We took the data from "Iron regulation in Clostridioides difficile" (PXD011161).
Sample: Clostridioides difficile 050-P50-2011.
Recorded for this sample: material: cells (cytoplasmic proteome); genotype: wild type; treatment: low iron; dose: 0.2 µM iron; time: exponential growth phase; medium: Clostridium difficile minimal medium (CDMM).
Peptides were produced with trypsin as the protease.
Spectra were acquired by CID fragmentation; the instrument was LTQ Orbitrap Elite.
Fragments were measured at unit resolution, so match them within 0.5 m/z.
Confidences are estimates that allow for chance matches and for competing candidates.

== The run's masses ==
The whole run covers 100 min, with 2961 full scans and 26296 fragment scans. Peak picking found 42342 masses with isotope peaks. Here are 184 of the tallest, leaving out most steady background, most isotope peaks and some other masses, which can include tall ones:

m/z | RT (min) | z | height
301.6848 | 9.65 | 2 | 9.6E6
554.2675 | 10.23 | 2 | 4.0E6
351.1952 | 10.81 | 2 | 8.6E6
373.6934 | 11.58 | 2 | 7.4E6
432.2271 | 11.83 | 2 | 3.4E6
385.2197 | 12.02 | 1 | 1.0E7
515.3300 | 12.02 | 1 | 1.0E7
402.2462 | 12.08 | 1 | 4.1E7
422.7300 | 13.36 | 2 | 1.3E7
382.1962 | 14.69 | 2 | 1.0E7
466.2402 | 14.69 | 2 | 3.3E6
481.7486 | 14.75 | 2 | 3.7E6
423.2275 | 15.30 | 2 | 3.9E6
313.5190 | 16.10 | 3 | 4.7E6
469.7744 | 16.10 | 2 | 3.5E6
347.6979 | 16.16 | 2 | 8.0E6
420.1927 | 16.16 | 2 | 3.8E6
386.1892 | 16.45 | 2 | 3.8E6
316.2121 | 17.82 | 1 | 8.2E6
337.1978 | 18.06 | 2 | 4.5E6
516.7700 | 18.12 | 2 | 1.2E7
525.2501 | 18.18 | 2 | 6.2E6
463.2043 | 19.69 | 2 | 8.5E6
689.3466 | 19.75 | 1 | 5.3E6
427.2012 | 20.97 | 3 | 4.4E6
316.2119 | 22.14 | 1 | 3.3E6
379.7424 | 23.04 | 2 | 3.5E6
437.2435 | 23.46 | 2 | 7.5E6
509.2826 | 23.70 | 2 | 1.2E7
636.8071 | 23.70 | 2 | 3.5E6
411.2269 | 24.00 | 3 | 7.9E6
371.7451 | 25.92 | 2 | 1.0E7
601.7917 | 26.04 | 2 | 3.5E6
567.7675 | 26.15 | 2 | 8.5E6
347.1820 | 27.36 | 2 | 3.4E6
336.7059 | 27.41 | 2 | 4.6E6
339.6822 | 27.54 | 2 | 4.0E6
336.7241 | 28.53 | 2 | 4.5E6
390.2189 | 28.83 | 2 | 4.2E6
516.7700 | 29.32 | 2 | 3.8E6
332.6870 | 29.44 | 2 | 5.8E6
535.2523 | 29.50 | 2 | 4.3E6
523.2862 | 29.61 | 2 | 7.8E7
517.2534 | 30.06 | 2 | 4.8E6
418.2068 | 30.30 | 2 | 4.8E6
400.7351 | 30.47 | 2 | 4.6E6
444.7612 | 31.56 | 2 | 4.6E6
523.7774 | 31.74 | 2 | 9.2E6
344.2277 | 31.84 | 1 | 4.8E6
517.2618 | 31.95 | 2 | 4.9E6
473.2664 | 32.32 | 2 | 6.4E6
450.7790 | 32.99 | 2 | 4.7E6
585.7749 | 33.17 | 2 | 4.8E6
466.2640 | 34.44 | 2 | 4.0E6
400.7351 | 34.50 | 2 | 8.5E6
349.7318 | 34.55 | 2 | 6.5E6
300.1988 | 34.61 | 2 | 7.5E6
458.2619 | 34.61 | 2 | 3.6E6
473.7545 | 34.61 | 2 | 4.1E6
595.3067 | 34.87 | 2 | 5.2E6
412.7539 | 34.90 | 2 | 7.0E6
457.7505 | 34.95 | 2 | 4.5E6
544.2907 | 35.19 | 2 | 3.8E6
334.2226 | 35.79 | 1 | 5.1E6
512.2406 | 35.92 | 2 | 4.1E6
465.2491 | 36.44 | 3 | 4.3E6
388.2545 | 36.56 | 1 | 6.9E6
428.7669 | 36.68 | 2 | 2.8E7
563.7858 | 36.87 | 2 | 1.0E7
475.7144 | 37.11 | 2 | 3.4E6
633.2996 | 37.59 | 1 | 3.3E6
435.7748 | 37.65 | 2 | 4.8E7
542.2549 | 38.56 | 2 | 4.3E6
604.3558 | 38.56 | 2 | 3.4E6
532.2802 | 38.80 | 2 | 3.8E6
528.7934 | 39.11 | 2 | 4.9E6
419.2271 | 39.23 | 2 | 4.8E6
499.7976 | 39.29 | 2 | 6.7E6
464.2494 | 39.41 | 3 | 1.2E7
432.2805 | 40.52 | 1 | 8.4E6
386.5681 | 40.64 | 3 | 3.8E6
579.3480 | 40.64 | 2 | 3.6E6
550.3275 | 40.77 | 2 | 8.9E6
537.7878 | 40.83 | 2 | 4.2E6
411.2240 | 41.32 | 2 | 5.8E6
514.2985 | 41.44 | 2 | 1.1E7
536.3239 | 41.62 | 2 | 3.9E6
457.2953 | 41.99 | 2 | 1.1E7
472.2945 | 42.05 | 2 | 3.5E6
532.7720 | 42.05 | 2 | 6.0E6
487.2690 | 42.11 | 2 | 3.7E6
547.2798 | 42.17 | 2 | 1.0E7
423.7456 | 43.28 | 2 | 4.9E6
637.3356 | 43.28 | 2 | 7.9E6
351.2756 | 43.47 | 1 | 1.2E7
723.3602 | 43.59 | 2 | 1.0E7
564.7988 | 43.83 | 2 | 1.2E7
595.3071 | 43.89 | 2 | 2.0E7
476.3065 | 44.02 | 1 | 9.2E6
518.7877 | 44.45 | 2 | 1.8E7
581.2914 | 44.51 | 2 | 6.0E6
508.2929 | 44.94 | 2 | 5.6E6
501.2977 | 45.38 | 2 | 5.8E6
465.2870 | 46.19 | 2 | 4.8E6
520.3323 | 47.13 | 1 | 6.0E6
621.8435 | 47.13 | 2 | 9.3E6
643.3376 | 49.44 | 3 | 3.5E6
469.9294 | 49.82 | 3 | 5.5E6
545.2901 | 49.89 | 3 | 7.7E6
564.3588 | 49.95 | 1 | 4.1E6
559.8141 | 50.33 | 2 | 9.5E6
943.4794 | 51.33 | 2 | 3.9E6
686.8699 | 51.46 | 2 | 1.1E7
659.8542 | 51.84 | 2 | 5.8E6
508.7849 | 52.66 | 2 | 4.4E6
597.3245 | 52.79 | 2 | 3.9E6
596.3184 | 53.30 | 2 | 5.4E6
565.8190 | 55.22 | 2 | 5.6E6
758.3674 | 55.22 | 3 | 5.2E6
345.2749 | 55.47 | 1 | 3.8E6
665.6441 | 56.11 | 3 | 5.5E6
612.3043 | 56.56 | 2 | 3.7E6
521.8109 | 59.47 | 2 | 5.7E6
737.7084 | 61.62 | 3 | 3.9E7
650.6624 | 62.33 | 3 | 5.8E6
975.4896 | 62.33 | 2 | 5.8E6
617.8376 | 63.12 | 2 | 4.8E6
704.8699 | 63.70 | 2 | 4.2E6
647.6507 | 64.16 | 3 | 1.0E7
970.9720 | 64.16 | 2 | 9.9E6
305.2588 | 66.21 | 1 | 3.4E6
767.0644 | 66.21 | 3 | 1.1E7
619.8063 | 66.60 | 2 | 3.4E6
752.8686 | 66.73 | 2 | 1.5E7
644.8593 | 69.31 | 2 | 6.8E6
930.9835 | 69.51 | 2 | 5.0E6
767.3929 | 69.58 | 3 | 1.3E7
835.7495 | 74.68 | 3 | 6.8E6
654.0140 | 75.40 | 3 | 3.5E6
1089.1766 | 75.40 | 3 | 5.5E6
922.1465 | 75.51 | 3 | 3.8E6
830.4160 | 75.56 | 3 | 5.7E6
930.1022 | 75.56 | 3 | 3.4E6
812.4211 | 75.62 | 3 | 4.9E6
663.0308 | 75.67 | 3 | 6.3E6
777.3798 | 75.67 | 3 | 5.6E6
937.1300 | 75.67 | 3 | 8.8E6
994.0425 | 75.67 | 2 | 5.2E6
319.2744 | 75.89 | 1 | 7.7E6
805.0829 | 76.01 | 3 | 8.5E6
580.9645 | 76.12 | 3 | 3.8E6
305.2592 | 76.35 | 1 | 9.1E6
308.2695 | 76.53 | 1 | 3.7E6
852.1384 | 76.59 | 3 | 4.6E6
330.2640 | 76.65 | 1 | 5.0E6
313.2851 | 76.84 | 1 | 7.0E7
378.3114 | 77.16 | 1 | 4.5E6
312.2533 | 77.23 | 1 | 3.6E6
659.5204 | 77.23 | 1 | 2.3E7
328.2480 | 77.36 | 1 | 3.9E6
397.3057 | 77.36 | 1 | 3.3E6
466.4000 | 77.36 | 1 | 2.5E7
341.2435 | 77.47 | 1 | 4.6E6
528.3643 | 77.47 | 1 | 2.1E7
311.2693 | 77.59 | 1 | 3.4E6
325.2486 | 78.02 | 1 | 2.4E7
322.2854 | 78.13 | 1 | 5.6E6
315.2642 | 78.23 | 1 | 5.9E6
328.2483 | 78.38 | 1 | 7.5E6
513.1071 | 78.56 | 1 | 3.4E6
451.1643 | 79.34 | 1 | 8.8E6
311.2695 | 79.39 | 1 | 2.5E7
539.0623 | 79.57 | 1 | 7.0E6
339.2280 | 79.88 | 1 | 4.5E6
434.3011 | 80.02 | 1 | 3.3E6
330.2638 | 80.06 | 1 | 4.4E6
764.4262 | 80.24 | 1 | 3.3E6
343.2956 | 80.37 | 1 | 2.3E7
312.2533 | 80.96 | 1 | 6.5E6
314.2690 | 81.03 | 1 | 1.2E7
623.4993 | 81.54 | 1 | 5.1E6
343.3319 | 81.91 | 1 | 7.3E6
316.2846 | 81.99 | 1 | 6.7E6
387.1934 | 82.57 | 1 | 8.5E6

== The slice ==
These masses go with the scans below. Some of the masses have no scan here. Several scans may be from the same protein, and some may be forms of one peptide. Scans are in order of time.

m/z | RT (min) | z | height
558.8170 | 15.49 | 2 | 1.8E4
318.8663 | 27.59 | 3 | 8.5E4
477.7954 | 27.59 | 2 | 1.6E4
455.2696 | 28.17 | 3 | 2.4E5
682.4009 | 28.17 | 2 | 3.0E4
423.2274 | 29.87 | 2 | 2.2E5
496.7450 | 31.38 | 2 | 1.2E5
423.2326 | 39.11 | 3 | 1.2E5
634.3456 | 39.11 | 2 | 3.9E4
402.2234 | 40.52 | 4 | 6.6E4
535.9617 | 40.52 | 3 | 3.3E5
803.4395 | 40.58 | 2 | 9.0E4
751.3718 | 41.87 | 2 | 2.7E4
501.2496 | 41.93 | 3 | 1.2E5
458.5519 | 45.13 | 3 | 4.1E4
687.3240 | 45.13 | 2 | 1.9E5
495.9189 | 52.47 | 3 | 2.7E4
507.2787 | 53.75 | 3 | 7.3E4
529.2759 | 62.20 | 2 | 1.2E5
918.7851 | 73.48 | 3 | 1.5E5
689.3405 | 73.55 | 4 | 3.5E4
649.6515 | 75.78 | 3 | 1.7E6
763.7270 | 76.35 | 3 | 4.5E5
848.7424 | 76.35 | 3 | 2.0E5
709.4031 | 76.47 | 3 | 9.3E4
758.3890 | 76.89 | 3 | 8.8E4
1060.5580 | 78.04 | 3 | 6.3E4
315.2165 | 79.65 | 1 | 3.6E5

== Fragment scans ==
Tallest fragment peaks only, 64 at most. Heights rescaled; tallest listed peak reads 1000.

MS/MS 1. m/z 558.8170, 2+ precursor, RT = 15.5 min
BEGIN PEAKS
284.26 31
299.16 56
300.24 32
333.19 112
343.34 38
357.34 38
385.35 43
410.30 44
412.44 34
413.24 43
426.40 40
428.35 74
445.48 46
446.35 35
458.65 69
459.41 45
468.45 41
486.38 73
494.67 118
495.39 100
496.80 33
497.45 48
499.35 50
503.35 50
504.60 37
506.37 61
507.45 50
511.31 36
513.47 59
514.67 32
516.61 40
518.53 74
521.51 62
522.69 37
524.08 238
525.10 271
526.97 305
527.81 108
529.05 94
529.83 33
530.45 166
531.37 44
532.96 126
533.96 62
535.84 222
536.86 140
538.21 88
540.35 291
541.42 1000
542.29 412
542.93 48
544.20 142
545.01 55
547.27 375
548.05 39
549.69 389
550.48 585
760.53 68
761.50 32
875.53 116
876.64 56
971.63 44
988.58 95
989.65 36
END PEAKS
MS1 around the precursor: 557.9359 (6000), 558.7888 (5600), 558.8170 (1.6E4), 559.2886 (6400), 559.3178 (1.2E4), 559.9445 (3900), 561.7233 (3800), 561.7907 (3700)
Fragment ions: 468.45: b_4-18 | 503.35: y_4 | 549.69: precursor-18(2+) | 760.53: y_6 | 761.50: y_6 iso1 | 875.53: y_7 | 876.64: y_7 iso1 | 971.63: y_8-17 | 988.58: y_8 | 989.65: y_8 iso1
Candidate: KIDEKEINK (fairly confident)
Source protein: non-specific serine/threonine protein kinase (prkC_2, A0AB74R2A2)

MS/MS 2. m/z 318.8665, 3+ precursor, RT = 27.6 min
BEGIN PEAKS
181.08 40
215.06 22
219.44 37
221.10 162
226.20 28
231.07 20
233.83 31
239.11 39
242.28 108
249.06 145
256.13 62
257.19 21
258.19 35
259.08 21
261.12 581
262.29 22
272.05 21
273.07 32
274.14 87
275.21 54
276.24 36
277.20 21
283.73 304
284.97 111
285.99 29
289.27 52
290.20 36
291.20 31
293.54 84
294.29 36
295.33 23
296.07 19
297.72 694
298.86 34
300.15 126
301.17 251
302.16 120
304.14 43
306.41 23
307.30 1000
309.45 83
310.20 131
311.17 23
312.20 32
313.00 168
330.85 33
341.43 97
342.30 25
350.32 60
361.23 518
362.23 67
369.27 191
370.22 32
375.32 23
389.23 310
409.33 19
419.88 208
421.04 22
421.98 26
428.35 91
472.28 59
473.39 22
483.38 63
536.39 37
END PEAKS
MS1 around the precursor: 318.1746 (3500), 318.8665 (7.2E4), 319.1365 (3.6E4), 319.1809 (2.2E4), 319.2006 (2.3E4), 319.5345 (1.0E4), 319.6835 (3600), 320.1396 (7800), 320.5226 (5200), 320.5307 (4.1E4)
Fragment ions: 274.14: y_2 | 293.54: y_5(2+) | 297.72: b_5(2+) | 313.00: precursor-18(3+) | 341.43: b_6(2+) or y_6-18(2+) | 361.23: y_3 | 362.23: y_3 iso1 | 369.27: b_3 | 370.22: b_3 iso1 | 428.35: y_7(2+)
Candidate: VRIPQSVR (confident)
Source protein: non-specific serine/threonine protein kinase (prkC_2, A0AB74R2A2)

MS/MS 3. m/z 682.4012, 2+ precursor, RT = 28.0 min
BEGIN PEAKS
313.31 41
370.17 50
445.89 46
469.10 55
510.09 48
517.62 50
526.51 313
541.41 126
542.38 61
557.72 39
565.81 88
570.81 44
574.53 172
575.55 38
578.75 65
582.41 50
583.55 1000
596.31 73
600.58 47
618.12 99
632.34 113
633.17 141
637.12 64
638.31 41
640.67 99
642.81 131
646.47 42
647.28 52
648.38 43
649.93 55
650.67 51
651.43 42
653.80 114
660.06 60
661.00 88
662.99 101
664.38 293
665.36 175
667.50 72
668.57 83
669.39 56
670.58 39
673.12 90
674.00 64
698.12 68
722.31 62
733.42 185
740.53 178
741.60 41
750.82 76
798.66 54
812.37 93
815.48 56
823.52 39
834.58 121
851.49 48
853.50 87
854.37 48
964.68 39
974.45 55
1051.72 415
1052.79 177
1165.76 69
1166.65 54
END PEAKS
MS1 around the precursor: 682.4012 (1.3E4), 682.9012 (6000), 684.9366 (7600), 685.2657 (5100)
Fragment ions: 313.31: b_3 | 526.51: y_10(2+) | 541.41: y_5 | 542.38: y_5 iso1 | 574.53: y_11-18(2+) | 583.55: y_11(2+) | 633.17: y_12(2+) | 667.50: a_7 | 740.53: y_7 | 741.60: y_7 iso1 | 823.52: b_8 | 853.50: y_8 | 854.37: y_8 iso1 | 1051.72: y_10 | 1052.79: y_10 iso1 | 1165.76: y_11 | 1166.65: y_11 iso1
Candidate: VVNPTLAKPAPEK (confident)
Source protein: non-specific serine/threonine protein kinase (prkC_2, A0AB74R2A2)

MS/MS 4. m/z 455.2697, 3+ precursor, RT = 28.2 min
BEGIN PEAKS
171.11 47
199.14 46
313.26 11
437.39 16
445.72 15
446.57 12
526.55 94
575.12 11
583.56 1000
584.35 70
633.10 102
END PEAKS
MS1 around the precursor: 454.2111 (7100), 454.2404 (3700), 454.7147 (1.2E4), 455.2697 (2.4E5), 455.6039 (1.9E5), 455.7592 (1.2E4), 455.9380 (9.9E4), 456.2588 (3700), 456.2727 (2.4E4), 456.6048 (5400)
Same neutral mass as scan 3, in a different charge state and at about the same time. Shared peaks include that scan's b_3, y_10(2+), y_11(2+) and y_12(2+).
Fragment ions: 171.11: a_2 | 199.14: b_2 | 313.26: b_3 | 526.55: y_10(2+) | 583.56: y_11(2+) | 633.10: y_12(2+)
Candidate: VVNPTLAKPAPEK (fairly confident)
Source protein: non-specific serine/threonine protein kinase (prkC_2, A0AB74R2A2)

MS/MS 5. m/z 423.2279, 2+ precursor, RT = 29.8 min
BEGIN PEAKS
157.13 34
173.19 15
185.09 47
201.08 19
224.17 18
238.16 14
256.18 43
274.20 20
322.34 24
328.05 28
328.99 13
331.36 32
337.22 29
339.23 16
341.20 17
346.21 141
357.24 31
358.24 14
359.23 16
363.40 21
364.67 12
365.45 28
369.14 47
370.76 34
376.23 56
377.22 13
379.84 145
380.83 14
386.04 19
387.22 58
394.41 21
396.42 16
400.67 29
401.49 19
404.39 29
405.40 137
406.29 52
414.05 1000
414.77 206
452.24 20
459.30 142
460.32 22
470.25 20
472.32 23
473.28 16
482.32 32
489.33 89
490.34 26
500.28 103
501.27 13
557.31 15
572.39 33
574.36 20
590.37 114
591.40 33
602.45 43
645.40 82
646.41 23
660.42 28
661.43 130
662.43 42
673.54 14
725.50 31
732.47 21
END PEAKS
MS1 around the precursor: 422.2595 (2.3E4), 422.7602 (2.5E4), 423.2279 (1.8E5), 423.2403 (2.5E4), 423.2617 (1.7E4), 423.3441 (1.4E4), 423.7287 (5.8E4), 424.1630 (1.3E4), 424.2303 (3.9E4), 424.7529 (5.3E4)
Fragment ions: 157.13: y_1-18 | 256.18: b_3-18 | 337.22: y_6(2+) | 346.21: y_3 | 369.14: b_4-18 | 387.22: b_4 | 414.05: precursor-18(2+) | 459.30: y_4 | 460.32: y_4 iso1 | 472.32: a_5 | 482.32: b_5-18 | 500.28: b_5 | 501.27: b_5 iso1 | 572.39: y_5
Candidate: GDTILGNR (confident)
Source protein: non-specific serine/threonine protein kinase (prkC_2, A0AB74R2A2)

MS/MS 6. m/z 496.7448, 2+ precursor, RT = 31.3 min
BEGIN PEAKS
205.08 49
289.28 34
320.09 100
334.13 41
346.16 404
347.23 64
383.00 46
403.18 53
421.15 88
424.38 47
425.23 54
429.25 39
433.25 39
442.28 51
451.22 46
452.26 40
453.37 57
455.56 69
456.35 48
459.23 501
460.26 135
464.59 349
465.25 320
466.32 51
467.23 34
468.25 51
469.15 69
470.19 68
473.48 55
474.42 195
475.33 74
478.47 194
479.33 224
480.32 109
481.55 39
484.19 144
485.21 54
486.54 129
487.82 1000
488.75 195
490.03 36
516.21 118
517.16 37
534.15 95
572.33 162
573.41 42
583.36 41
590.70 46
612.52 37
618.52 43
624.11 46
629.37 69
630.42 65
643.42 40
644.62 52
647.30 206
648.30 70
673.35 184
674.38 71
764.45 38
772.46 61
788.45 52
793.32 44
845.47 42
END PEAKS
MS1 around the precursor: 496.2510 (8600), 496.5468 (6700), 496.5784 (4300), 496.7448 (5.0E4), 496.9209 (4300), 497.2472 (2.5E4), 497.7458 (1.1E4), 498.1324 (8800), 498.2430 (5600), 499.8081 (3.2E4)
Against scan 5, the neutral mass is about 147.03 Da heavier. Recurring here: scan 5's y_3, y_4 and y_5. Moved by the same mass: scan 5's b_4 to 534.15 (b_5 here), b_5 to 647.30 (b_6 here).
Fragment ions: 205.08: b_2 | 289.28: y_2 | 320.09: b_3 | 346.16: y_3 | 403.18: b_4-18 | 421.15: b_4 | 442.28: y_4-17 | 459.23: y_4 | 460.26: y_4 iso1 | 487.82: precursor-18(2+) | 516.21: b_5-18 | 517.16: b_5-18 iso1 | 534.15: b_5 | 572.33: y_5 | 573.41: y_5 iso1 | 629.37: b_6-18 | 647.30: b_6 | 648.30: b_6 iso1 | 673.35: y_6 | 674.38: y_6 iso1 | 788.45: y_7 | 845.47: y_8
Candidate: M[Oxidation]GDTILGNR (confident)
Source protein: non-specific serine/threonine protein kinase (prkC_2, A0AB74R2A2)

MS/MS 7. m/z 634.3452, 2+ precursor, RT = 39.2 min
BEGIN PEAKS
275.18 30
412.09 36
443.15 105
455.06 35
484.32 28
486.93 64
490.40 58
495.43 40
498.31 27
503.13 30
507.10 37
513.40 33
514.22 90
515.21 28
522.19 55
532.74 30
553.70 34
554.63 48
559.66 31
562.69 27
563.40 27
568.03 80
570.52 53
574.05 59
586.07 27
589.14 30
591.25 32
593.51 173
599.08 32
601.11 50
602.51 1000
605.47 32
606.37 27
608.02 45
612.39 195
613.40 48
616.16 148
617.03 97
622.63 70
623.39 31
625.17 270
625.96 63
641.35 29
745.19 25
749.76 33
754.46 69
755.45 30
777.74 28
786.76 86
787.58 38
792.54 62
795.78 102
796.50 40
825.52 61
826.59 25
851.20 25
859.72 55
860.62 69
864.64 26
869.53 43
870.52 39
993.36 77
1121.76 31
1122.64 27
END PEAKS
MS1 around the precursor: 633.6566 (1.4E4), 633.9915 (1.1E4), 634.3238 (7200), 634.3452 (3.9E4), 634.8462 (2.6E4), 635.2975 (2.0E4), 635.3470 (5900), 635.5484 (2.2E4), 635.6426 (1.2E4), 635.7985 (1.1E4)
Fragment ions: 275.18: y_2 | 443.15: b_4 | 514.22: b_5 | 515.21: b_5 iso1 | 625.17: precursor-18(2+) | 641.35: y_6 | 754.46: y_7 | 755.45: y_7 iso1 | 825.52: y_8 | 826.59: y_8 iso1
Candidate: [Gln->pyro-Glu]-QIAM[Oxidation]ALSAAHKK (fairly confident)
Source protein: non-specific serine/threonine protein kinase (prkC_2, A0AB74R2A2)

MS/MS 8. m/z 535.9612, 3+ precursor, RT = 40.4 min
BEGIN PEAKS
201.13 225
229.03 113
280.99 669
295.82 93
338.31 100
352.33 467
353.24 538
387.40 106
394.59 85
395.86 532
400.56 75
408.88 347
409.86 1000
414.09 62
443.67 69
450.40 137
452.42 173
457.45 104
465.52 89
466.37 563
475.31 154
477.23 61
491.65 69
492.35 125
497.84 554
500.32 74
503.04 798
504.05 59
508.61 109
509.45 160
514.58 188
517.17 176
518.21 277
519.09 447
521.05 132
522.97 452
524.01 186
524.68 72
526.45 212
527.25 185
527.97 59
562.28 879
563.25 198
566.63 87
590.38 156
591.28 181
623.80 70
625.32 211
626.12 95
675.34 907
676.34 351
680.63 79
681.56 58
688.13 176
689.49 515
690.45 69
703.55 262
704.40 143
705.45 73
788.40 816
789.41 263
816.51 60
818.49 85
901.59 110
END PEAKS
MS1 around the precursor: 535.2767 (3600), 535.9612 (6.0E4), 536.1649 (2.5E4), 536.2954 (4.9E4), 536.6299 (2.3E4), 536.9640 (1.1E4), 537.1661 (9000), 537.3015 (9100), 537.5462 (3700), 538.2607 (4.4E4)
Fragment ions: 201.13: a_2 | 229.03: b_2 | 338.31: y_6(2+) | 353.24: b_6(2+) | 394.59: y_7(2+) | 409.86: b_7(2+) | 466.37: b_8(2+) | 475.31: y_4 | 497.84: y_13(3+) | 508.61: y_9(2+) | 522.97: b_9(2+) | 562.28: y_5 | 563.25: y_5 iso1 | 566.63: b_10(2+) | 591.28: b_5 | 625.32: y_11(2+) | 675.34: y_6 | 676.34: y_6 iso1 | 688.13: b_12(2+) | 689.49: y_12(2+) | 788.40: y_7 | 789.41: y_7 iso1 | 818.49: b_7 | 901.59: y_8
Candidate: DIKPHNILISNEGR (confident)
Source protein: non-specific serine/threonine protein kinase (prkC_2, A0AB74R2A2)

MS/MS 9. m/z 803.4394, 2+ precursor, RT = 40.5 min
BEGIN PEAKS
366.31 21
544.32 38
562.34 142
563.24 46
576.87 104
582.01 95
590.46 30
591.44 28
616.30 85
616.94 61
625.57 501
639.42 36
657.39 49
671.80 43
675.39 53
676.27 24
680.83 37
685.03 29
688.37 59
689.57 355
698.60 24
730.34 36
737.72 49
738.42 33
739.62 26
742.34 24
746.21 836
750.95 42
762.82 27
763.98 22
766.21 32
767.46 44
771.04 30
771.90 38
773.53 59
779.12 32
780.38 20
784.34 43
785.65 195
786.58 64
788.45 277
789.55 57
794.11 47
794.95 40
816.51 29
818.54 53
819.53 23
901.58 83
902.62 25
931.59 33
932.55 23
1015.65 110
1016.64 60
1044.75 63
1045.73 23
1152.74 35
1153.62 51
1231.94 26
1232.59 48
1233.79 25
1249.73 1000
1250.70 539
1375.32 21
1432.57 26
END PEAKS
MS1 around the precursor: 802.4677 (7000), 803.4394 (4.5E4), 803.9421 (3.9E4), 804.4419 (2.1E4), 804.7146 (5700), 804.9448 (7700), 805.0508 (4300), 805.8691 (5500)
The same neutral mass as scan 8, at another charge and at about the same time. The peaks in common include that scan's b_5, b_7, y_5, y_6, y_7, y_8, y_11(2+) and y_12(2+).
Fragment ions: 544.32: y_5-18 | 562.34: y_5 | 563.24: y_5 iso1 | 576.87: y_10(2+) | 591.44: b_5 | 616.30: y_11-18(2+) | 625.57: y_11(2+) | 657.39: y_6-18 | 675.39: y_6 | 676.27: y_6 iso1 | 688.37: b_6-17 | 689.57: y_12(2+) | 746.21: y_13(2+) | 788.45: y_7 | 789.55: y_7 iso1 | 818.54: b_7 | 819.53: b_7 iso1 | 901.58: y_8 | 902.62: y_8 iso1 | 931.59: b_8 | 932.55: b_8 iso1 | 1015.65: y_9 | 1016.64: y_9 iso1 | 1044.75: b_9 | 1045.73: b_9 iso1 | 1152.74: y_10 | 1249.73: y_11 | 1250.70: y_11 iso1
Candidate: DIKPHNILISNEGR (confident)
Source protein: non-specific serine/threonine protein kinase (prkC_2, A0AB74R2A2)

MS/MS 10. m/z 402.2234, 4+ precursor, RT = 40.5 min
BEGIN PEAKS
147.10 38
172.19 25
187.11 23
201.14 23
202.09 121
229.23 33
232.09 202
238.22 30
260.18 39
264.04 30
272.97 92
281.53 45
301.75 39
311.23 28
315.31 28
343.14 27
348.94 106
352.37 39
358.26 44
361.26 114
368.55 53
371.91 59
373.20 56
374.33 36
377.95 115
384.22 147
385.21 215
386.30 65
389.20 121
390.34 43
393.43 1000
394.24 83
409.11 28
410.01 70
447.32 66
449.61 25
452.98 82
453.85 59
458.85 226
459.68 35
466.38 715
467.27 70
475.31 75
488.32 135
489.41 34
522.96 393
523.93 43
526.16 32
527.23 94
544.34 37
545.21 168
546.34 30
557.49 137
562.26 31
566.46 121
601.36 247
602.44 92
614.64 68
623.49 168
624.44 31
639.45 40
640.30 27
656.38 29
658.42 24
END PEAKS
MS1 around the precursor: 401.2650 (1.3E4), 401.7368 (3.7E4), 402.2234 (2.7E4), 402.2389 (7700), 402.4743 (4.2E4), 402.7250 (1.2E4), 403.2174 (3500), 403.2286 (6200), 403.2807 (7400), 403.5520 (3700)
Same neutral mass as scan 8, in a different charge state and at about the same time. Shared peaks include scan 8's b_2, b_8(2+), b_9(2+), b_10(2+), y_4 and y_5.
Fragment ions: 201.14: a_2 | 229.23: b_2 | 232.09: y_2 | 361.26: y_3 | 385.21: y_10(3+) | 466.38: b_8(2+) | 475.31: y_4 | 522.96: b_9(2+) | 545.21: y_5-17 | 546.34: y_5-17 iso1 | 557.49: b_10-18(2+) | 562.26: y_5 | 566.46: b_10(2+) | 623.49: b_11(2+)
Candidate: DIKPHNILISNEGR (confident)
Source protein: non-specific serine/threonine protein kinase (prkC_2, A0AB74R2A2)

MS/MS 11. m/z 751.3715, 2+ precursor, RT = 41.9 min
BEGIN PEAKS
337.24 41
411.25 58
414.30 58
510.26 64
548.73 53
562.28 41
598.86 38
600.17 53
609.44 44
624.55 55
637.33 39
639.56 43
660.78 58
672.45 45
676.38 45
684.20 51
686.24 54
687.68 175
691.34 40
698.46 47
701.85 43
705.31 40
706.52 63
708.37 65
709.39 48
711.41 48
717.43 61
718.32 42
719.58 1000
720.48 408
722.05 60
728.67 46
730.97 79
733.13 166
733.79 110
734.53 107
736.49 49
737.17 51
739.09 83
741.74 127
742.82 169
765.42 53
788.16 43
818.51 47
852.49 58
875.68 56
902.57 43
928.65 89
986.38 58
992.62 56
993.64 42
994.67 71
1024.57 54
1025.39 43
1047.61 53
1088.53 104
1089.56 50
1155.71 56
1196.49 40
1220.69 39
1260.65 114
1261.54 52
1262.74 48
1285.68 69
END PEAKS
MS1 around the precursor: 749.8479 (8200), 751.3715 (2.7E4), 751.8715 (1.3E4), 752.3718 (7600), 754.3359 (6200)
Fragment ions: 414.30: b_4 | 609.44: y_5 | 687.68: y_13(2+) | 992.62: b_10 | 993.64: b_10 iso1 | 1088.53: y_10 | 1089.56: y_10 iso1 | 1155.71: b_11 | 1260.65: y_12 | 1261.54: y_12 iso1
Candidate: KIGDGGM[Oxidation]AFVYEAK (fairly confident)
Source protein: non-specific serine/threonine protein kinase (prkC_2, A0AB74R2A2)

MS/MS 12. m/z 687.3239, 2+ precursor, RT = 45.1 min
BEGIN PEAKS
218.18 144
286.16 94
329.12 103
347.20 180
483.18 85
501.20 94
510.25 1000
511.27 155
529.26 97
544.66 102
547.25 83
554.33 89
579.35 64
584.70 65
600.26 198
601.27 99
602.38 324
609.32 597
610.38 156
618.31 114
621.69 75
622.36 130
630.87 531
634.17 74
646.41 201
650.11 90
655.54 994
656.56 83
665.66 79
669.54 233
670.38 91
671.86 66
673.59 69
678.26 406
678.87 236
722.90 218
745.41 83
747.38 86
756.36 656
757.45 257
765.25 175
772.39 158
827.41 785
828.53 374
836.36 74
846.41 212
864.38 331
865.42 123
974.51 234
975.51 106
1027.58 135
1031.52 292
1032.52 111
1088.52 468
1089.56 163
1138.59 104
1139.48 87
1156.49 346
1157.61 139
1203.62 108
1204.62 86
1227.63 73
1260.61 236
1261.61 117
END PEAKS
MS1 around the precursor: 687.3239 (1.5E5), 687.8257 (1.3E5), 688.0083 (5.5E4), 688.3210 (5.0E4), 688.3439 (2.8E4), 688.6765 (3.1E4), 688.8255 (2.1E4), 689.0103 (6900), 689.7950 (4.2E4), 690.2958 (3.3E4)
Compared with scan 11, the neutral mass is about 128.10 Da lighter. Recurring here: scan 11's y_5, y_10 and y_12. Moved by the same mass: scan 11's b_4 to 286.16 (b_3 here), b_10 to 864.38 (b_9 here), b_11 to 1027.58 (b_10 here).
Fragment ions: 218.18: y_2 | 286.16: b_3 | 347.20: y_3 | 510.25: y_4 | 511.27: y_4 iso1 | 529.26: b_6-18 | 544.66: y_10(2+) | 547.25: b_6 | 600.26: b_7-18 | 601.27: b_7-18 iso1 | 602.38: y_11(2+) | 609.32: y_5 | 610.38: y_5 iso1 | 618.31: b_7 | 621.69: y_12-18(2+) | 630.87: y_12(2+) | 678.26: precursor-18(2+) | 747.38: b_8-18 | 756.36: y_6 | 757.45: y_6 iso1 | 765.25: b_8 | 827.41: y_7 | 828.53: y_7 iso1 | 836.36: a_9 | 846.41: b_9-18 | 864.38: b_9 | 865.42: b_9 iso1 | 974.51: y_8 | 975.51: y_8 iso1 | 1027.58: b_10 | 1031.52: y_9 | 1032.52: y_9 iso1 | 1088.52: y_10 | 1089.56: y_10 iso1 | 1156.49: b_11 | 1157.61: b_11 iso1 | 1203.62: y_11 | 1204.62: y_11 iso1 | 1227.63: b_12 | 1260.61: y_12 | 1261.61: y_12 iso1
Candidate: IGDGGM[Oxidation]AFVYEAK (confident)
Source protein: non-specific serine/threonine protein kinase (prkC_2, A0AB74R2A2)

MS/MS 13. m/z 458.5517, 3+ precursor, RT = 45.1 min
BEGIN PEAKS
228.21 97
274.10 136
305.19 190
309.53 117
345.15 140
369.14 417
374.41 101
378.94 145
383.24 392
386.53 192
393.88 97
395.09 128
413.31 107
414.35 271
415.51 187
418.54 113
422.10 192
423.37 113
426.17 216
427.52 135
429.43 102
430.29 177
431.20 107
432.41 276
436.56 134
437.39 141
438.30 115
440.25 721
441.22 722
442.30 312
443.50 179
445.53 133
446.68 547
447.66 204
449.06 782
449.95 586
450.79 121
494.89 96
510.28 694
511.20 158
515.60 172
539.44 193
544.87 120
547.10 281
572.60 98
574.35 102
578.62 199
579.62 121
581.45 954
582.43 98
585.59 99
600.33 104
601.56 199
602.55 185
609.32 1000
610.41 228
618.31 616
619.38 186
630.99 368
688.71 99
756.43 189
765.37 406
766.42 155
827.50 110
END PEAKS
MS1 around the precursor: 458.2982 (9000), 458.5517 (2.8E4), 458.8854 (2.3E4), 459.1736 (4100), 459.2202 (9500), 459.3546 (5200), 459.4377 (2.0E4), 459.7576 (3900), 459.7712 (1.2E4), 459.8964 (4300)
Same neutral mass as scan 12, in a different charge state and at about the same time. The peaks in common include that scan's b_7, b_8, y_4, y_5, y_6, y_7, y_10(2+) and y_12(2+).
Fragment ions: 274.10: b_6(2+) | 378.94: y_6(2+) | 383.24: b_8(2+) | 414.35: y_7(2+) | 510.28: y_4 | 511.20: y_4 iso1 | 544.87: y_10(2+) | 609.32: y_5 | 610.41: y_5 iso1 | 618.31: b_7 | 619.38: b_7 iso1 | 630.99: y_12(2+) | 756.43: y_6 | 765.37: b_8 | 766.42: b_8 iso1 | 827.50: y_7
Candidate: IGDGGM[Oxidation]AFVYEAK (confident)
Source protein: non-specific serine/threonine protein kinase (prkC_2, A0AB74R2A2)

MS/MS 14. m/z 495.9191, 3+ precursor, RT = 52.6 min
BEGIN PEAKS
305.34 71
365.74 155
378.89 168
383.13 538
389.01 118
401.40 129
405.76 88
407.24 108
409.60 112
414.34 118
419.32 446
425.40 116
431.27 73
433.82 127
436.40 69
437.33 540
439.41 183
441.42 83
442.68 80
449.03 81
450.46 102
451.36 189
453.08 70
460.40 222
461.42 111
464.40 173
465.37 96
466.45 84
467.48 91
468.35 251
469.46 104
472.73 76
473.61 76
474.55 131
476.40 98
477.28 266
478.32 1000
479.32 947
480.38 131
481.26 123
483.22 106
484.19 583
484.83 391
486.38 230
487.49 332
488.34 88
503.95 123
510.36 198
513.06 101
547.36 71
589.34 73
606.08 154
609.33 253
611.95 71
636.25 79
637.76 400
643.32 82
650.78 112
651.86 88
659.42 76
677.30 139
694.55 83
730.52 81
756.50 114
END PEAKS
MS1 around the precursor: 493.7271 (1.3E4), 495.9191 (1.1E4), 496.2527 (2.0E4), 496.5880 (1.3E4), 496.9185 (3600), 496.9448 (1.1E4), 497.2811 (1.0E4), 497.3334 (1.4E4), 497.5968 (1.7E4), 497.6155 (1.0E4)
Relative to scan 13, this peptide measures about 112.10 Da heavier. Recurring here: that scan's y_5 and y_6. Shifted by that mass, divided by the ion's charge: scan 13's b_8(2+) to 439.41 (b_9(2+) here).
Fragment ions: 305.34: y_5(2+) | 365.74: b_8(2+) | 414.34: y_7(2+) or b_4 | 439.41: b_9(2+) | 510.36: y_4 or b_6-18 | 609.33: y_5 | 659.42: b_7 | 756.50: y_6
Candidate: KIGDGGMAFVYEAK (leaning)
Source protein: non-specific serine/threonine protein kinase (prkC_2, A0AB74R2A2), if the peptide is right

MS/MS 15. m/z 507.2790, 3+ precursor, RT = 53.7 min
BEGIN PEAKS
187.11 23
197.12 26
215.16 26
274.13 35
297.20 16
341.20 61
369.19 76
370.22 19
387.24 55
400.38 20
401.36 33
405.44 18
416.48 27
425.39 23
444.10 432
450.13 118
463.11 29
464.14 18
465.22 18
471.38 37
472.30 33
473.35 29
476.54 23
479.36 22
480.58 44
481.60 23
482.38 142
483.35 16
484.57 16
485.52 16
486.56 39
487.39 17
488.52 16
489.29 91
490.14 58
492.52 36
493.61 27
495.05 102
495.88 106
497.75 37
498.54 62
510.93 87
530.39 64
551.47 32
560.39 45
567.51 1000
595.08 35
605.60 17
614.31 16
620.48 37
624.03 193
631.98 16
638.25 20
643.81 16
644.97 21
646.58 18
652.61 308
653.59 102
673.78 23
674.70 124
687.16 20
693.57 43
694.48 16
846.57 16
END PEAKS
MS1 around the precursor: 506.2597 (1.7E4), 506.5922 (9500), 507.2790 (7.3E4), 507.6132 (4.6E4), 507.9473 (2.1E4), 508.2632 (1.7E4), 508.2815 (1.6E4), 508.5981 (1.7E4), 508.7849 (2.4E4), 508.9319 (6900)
Fragment ions: 274.13: b_3 | 369.19: b_4-18 | 370.22: b_4-18 iso1 | 387.24: b_4 | 401.36: y_3 | 425.39: y_6(2+) | 444.10: y_11-18(3+) | 450.13: y_11(3+) | 482.38: y_7(2+) or b_5-18 | 495.88: b_9(2+) | 510.93: y_8(2+) | 530.39: y_4 | 560.39: b_10(2+) | 567.51: y_9(2+) | 624.03: y_10(2+) | 674.70: y_11(2+) | 693.57: y_5 | 694.48: y_5 iso1
Candidate: GDTILGNRYEIIR (confident)
Source protein: non-specific serine/threonine protein kinase (prkC_2, A0AB74R2A2)

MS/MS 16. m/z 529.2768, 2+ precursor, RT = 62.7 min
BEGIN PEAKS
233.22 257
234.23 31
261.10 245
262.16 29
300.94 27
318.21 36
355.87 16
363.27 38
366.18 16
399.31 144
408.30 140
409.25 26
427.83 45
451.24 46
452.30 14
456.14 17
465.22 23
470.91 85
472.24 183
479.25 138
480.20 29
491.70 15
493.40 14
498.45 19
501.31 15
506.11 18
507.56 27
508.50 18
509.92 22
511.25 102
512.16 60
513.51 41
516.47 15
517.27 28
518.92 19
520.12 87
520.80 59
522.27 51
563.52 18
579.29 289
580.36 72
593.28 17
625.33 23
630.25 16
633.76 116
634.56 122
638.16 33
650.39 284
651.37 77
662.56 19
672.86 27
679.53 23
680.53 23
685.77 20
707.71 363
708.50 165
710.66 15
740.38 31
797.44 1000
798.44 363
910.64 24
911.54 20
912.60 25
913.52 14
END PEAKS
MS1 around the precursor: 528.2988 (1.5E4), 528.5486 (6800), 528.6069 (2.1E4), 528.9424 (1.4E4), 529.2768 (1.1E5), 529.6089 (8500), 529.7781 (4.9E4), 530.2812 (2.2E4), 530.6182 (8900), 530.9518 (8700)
Fragment ions: 233.22: a_2 | 261.10: y_2 or b_2 | 318.21: y_3 | 399.31: y_8(2+) | 408.30: b_3 | 409.25: b_3 iso1 | 451.24: a_4 | 465.22: y_4 | 479.25: b_4 | 480.20: b_4 iso1 | 520.12: precursor-18(2+) | 522.27: y_5 | 579.29: y_6 | 580.36: y_6 iso1 | 593.28: b_6 | 650.39: y_7 | 651.37: y_7 iso1 | 740.38: b_7 | 797.44: y_8 | 798.44: y_8 iso1
Candidate: FLFAGGFGNK (confident)
Source protein: non-specific serine/threonine protein kinase (prkC_2, A0AB74R2A2)

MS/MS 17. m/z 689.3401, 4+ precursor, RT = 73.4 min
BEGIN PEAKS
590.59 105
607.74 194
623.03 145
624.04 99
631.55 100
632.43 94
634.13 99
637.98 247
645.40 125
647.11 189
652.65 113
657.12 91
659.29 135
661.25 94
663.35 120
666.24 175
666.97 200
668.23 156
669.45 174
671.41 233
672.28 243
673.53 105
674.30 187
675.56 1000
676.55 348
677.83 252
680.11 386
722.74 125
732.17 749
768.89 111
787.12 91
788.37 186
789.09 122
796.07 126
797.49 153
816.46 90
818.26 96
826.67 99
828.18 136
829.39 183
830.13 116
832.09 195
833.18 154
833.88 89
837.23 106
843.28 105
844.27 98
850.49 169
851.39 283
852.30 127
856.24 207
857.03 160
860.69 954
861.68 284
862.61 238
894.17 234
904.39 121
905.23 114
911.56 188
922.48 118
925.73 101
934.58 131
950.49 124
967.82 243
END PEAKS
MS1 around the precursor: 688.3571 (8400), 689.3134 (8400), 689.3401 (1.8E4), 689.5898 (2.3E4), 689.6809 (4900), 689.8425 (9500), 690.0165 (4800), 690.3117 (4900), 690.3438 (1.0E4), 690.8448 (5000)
Fragment ions: 659.29: y_6 | 675.56: y_12(2+) | 732.17: y_13(2+) or b_15(2+) | 788.37: y_14(2+) or y_7-18 | 832.09: y_15(2+) | 860.69: y_16(2+) | 922.48: b_9
Candidate: AVSNSTM[Oxidation]TNIGSIIGSVHYFSPEQAK (fairly confident)
Source protein: non-specific serine/threonine protein kinase (prkC_2, A0AB74R2A2)

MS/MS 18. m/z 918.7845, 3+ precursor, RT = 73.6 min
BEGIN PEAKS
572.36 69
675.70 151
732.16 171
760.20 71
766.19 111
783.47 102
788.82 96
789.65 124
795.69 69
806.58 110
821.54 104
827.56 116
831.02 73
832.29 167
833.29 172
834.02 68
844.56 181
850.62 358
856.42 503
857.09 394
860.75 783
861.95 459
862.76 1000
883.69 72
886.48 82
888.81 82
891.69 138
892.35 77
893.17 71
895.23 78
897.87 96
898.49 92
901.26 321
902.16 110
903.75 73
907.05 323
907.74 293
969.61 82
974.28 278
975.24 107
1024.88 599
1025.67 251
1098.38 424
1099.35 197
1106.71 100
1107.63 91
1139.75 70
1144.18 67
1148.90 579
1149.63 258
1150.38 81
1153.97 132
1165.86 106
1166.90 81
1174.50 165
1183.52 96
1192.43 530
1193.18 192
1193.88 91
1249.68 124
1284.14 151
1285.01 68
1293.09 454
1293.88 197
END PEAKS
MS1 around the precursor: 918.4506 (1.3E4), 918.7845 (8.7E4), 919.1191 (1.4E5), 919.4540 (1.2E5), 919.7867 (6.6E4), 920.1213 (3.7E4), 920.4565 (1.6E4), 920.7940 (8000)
Fragment ions: 572.36: y_5 | 732.16: y_13(2+) or b_15(2+) | 788.82: y_14(2+) | 806.58: y_7 | 832.29: y_15(2+) | 833.29: y_23(3+) | 860.75: y_16(2+) | 895.23: y_25(3+) | 969.61: y_8 | 974.28: y_18(2+) | 1024.88: y_19(2+) | 1098.38: y_20(2+) | 1106.71: y_9 | 1139.75: y_21-18(2+) | 1148.90: y_21(2+) | 1192.43: y_22(2+) | 1293.09: y_24(2+)
Candidate: AVSNSTM[Oxidation]TNIGSIIGSVHYFSPEQAK (confident)
Source protein: non-specific serine/threonine protein kinase (prkC_2, A0AB74R2A2)

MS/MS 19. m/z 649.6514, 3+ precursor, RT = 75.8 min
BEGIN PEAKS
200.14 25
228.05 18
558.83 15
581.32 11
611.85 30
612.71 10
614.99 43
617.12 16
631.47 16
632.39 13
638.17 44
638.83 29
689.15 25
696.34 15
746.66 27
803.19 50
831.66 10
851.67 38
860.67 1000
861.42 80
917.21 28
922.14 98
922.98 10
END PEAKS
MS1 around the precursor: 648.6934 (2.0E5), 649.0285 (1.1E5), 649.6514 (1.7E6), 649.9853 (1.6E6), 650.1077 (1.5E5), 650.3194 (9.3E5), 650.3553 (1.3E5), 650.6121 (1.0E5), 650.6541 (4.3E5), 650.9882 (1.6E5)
Fragment ions: 200.14: a_2 | 581.32: y_5 | 611.85: y_15(3+) | 689.15: y_11(2+) | 696.34: y_6 | 746.66: y_12(2+) | 803.19: y_13(2+) | 851.67: y_14-18(2+) | 860.67: y_14(2+) | 917.21: y_15(2+)
Candidate: NIDLDFIKEYDDFATK (confident)
Source protein: non-specific serine/threonine protein kinase (prkC_2, A0AB74R2A2)

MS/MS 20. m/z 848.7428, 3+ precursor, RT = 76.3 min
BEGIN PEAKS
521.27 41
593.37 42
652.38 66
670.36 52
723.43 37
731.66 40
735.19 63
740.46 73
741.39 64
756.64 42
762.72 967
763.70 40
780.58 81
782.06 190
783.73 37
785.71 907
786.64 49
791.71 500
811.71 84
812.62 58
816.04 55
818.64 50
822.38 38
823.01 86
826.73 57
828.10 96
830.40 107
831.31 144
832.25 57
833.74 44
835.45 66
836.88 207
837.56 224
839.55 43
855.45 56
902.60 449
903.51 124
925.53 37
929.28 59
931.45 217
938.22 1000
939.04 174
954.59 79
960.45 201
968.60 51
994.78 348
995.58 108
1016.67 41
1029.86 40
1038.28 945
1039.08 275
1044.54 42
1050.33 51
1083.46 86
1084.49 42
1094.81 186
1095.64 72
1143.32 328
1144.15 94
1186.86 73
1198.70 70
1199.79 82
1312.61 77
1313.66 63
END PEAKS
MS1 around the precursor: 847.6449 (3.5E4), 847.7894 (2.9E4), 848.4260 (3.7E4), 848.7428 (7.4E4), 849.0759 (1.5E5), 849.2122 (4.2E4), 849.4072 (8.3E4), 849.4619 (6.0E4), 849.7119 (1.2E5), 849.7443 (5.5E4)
Fragment ions: 593.37: y_5 | 652.38: b_7-18 | 670.36: b_7 | 740.46: y_6 | 762.72: y_20(3+) | 782.06: y_13(2+) | 791.71: y_21(3+) | 855.45: y_7 | 902.60: y_15(2+) | 938.22: y_16(2+) | 968.60: y_8 | 994.78: y_17(2+) | 1038.28: y_18(2+) | 1083.46: y_9 | 1084.49: y_9 iso1 | 1094.81: y_19(2+) | 1143.32: y_20(2+) | 1186.86: y_21(2+) | 1198.70: y_10 | 1199.79: b_22(2+) | 1312.61: y_11 | 1313.66: y_11 iso1
Candidate: GDSPISIALQHINDDIDFTSEEK (confident)
Source protein: non-specific serine/threonine protein kinase (prkC_2, A0AB74R2A2)

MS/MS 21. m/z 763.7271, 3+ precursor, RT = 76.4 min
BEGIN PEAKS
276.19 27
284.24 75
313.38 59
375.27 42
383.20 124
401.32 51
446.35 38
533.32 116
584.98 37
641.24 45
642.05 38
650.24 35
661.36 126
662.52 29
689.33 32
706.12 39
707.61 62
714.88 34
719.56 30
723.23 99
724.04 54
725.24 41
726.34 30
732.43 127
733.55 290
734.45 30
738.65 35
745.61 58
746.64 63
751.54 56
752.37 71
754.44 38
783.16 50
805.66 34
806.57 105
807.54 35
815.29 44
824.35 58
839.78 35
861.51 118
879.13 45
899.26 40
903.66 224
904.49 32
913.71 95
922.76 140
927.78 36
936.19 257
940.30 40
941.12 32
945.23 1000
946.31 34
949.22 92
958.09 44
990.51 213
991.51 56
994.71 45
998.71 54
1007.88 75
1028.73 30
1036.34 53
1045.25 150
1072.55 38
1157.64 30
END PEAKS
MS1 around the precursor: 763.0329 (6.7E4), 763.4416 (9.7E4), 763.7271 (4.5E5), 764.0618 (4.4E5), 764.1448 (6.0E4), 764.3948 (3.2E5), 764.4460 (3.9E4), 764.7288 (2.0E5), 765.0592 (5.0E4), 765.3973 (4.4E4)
Fragment ions: 276.19: y_2 | 284.24: b_3-18 | 375.27: y_3 | 383.20: b_4-18 | 401.32: b_4 | 446.35: y_4 | 533.32: y_5 | 661.36: y_6 | 662.52: y_6 iso1 | 714.88: b_13(2+) | 732.43: y_7 | 733.55: y_13(2+) | 861.51: y_8 | 913.71: b_17-18(2+) | 922.76: b_17(2+) | 936.19: y_17-18(2+) | 945.23: y_17(2+) | 949.22: b_18-18(2+) | 958.09: b_18(2+) | 990.51: y_9 | 991.51: y_9 iso1 | 994.71: y_18(2+) | 1045.25: y_19(2+)
Candidate: SLTVPNLVNM[Oxidation]TLEEAQSAVEK (confident)
Source protein: non-specific serine/threonine protein kinase (prkC_2, A0AB74R2A2)

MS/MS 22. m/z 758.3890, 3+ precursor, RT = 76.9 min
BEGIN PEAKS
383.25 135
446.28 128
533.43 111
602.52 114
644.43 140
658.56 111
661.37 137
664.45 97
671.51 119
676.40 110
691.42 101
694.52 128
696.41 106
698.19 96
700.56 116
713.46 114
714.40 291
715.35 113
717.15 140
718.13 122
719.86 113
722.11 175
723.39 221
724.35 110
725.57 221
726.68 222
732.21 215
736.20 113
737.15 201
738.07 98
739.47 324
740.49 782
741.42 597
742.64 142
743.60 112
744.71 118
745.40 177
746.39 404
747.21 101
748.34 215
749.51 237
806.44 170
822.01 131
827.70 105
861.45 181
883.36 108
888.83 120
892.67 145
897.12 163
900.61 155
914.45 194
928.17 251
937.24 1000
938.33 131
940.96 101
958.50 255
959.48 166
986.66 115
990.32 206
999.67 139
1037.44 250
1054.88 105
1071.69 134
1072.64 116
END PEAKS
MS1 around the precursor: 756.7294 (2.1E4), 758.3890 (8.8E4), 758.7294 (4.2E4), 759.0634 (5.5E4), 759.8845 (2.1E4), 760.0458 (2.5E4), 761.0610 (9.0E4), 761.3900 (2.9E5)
Against scan 21, this peptide measures about 16.01 Da lighter. The peaks in common include that scan's y_4, y_5, y_6, y_7, y_8 and y_9. Shifted by that mass, divided by the ion's charge: that scan's b_17(2+) to 914.45, y_17(2+) to 937.24, y_18(2+) to 986.66.
Fragment ions: 446.28: y_4 | 533.43: y_5 | 661.37: y_6 | 725.57: y_13(2+) or b_7 | 732.21: y_7 | 806.44: b_8-18 | 861.45: y_8 | 914.45: b_17(2+) | 937.24: y_17(2+) | 986.66: y_18(2+) | 990.32: y_9 | 999.67: b_19(2+)
Candidate: SLTVPNLVNMTLEEAQSAVEK (fairly confident)
Source protein: non-specific serine/threonine protein kinase (prkC_2, A0AB74R2A2)

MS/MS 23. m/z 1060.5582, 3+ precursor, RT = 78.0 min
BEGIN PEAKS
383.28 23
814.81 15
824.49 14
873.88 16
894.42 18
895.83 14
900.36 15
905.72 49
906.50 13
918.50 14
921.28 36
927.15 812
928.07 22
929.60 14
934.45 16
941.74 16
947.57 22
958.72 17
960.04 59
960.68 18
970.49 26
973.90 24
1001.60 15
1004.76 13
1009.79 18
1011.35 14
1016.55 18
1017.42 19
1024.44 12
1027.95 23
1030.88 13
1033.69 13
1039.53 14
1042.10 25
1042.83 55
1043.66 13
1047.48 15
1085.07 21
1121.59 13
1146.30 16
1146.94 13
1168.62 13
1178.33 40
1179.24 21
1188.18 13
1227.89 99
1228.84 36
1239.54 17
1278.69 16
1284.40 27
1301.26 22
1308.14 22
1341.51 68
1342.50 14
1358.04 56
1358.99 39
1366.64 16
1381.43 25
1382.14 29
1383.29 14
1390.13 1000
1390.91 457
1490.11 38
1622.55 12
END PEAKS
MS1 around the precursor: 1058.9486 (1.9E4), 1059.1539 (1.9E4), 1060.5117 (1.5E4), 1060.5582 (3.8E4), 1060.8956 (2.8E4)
Fragment ions: 383.28: b_4-18 | 927.15: y_25(3+) | 960.04: y_26(3+) | 1178.33: y_21(2+) | 1227.89: y_22(2+) | 1284.40: y_23(2+) | 1341.51: y_24(2+) | 1390.13: y_25(2+) | 1490.11: y_27(2+)
Candidate: SLTVPNLVNM[Oxidation]TLEEAQSAVEKEGLYLSVK picked at isotope +1 (fairly confident)
Source protein: non-specific serine/threonine protein kinase (prkC_2, A0AB74R2A2)

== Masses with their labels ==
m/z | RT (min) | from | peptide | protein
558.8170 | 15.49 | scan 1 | KIDEKEINK | non-specific serine/threonine protein kinase (A0AB74R2A2)
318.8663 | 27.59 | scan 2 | VRIPQSVR | non-specific serine/threonine protein kinase (A0AB74R2A2)
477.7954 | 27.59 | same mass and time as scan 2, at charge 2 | VRIPQSVR | non-specific serine/threonine protein kinase (A0AB74R2A2)
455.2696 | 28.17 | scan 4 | VVNPTLAKPAPEK | non-specific serine/threonine protein kinase (A0AB74R2A2)
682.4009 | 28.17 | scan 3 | VVNPTLAKPAPEK | non-specific serine/threonine protein kinase (A0AB74R2A2)
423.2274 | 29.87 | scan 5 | GDTILGNR | non-specific serine/threonine protein kinase (A0AB74R2A2)
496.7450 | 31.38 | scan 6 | M[Oxidation]GDTILGNR | non-specific serine/threonine protein kinase (A0AB74R2A2)
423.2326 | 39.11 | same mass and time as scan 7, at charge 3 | [Gln->pyro-Glu]-QIAM[Oxidation]ALSAAHKK | non-specific serine/threonine protein kinase (A0AB74R2A2)
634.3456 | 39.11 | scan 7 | [Gln->pyro-Glu]-QIAM[Oxidation]ALSAAHKK | non-specific serine/threonine protein kinase (A0AB74R2A2)
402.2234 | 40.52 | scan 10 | DIKPHNILISNEGR | non-specific serine/threonine protein kinase (A0AB74R2A2)
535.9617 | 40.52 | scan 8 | DIKPHNILISNEGR | non-specific serine/threonine protein kinase (A0AB74R2A2)
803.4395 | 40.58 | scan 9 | DIKPHNILISNEGR | non-specific serine/threonine protein kinase (A0AB74R2A2)
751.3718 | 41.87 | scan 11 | KIGDGGM[Oxidation]AFVYEAK | non-specific serine/threonine protein kinase (A0AB74R2A2)
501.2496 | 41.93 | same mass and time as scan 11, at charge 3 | KIGDGGM[Oxidation]AFVYEAK | non-specific serine/threonine protein kinase (A0AB74R2A2)
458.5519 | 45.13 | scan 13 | IGDGGM[Oxidation]AFVYEAK | non-specific serine/threonine protein kinase (A0AB74R2A2)
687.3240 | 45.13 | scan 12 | IGDGGM[Oxidation]AFVYEAK | non-specific serine/threonine protein kinase (A0AB74R2A2)
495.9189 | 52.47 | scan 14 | KIGDGGMAFVYEAK (uncertain) | non-specific serine/threonine protein kinase (A0AB74R2A2), if the peptide is right
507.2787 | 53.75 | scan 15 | GDTILGNRYEIIR | non-specific serine/threonine protein kinase (A0AB74R2A2)
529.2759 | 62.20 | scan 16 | FLFAGGFGNK | non-specific serine/threonine protein kinase (A0AB74R2A2)
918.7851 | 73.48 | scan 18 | AVSNSTM[Oxidation]TNIGSIIGSVHYFSPEQAK | non-specific serine/threonine protein kinase (A0AB74R2A2)
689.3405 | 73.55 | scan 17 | AVSNSTM[Oxidation]TNIGSIIGSVHYFSPEQAK | non-specific serine/threonine protein kinase (A0AB74R2A2)
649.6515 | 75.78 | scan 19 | NIDLDFIKEYDDFATK | non-specific serine/threonine protein kinase (A0AB74R2A2)
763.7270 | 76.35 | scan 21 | SLTVPNLVNM[Oxidation]TLEEAQSAVEK | non-specific serine/threonine protein kinase (A0AB74R2A2)
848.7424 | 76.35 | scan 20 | GDSPISIALQHINDDIDFTSEEK | non-specific serine/threonine protein kinase (A0AB74R2A2)
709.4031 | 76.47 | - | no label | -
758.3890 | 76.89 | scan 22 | SLTVPNLVNMTLEEAQSAVEK | non-specific serine/threonine protein kinase (A0AB74R2A2)
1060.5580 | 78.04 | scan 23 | SLTVPNLVNM[Oxidation]TLEEAQSAVEKEGLYLSVK picked at isotope +1 | non-specific serine/threonine protein kinase (A0AB74R2A2)
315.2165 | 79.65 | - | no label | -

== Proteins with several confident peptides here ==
- Scans 1, 2, 3, 4, 5, 6, 7, 8, 9, 10, 11, 12, 13, 15, 16, 17, 18, 19, 20, 21, 22 and 23: 16 peptides of non-specific serine/threonine protein kinase (prkC_2, A0AB74R2A2). These scans cover residues 1-28, 116-127, 133-146, 158-183, 212-242, 273-310 and 398-436 of its 671 residues. Scan 14 may belong here too.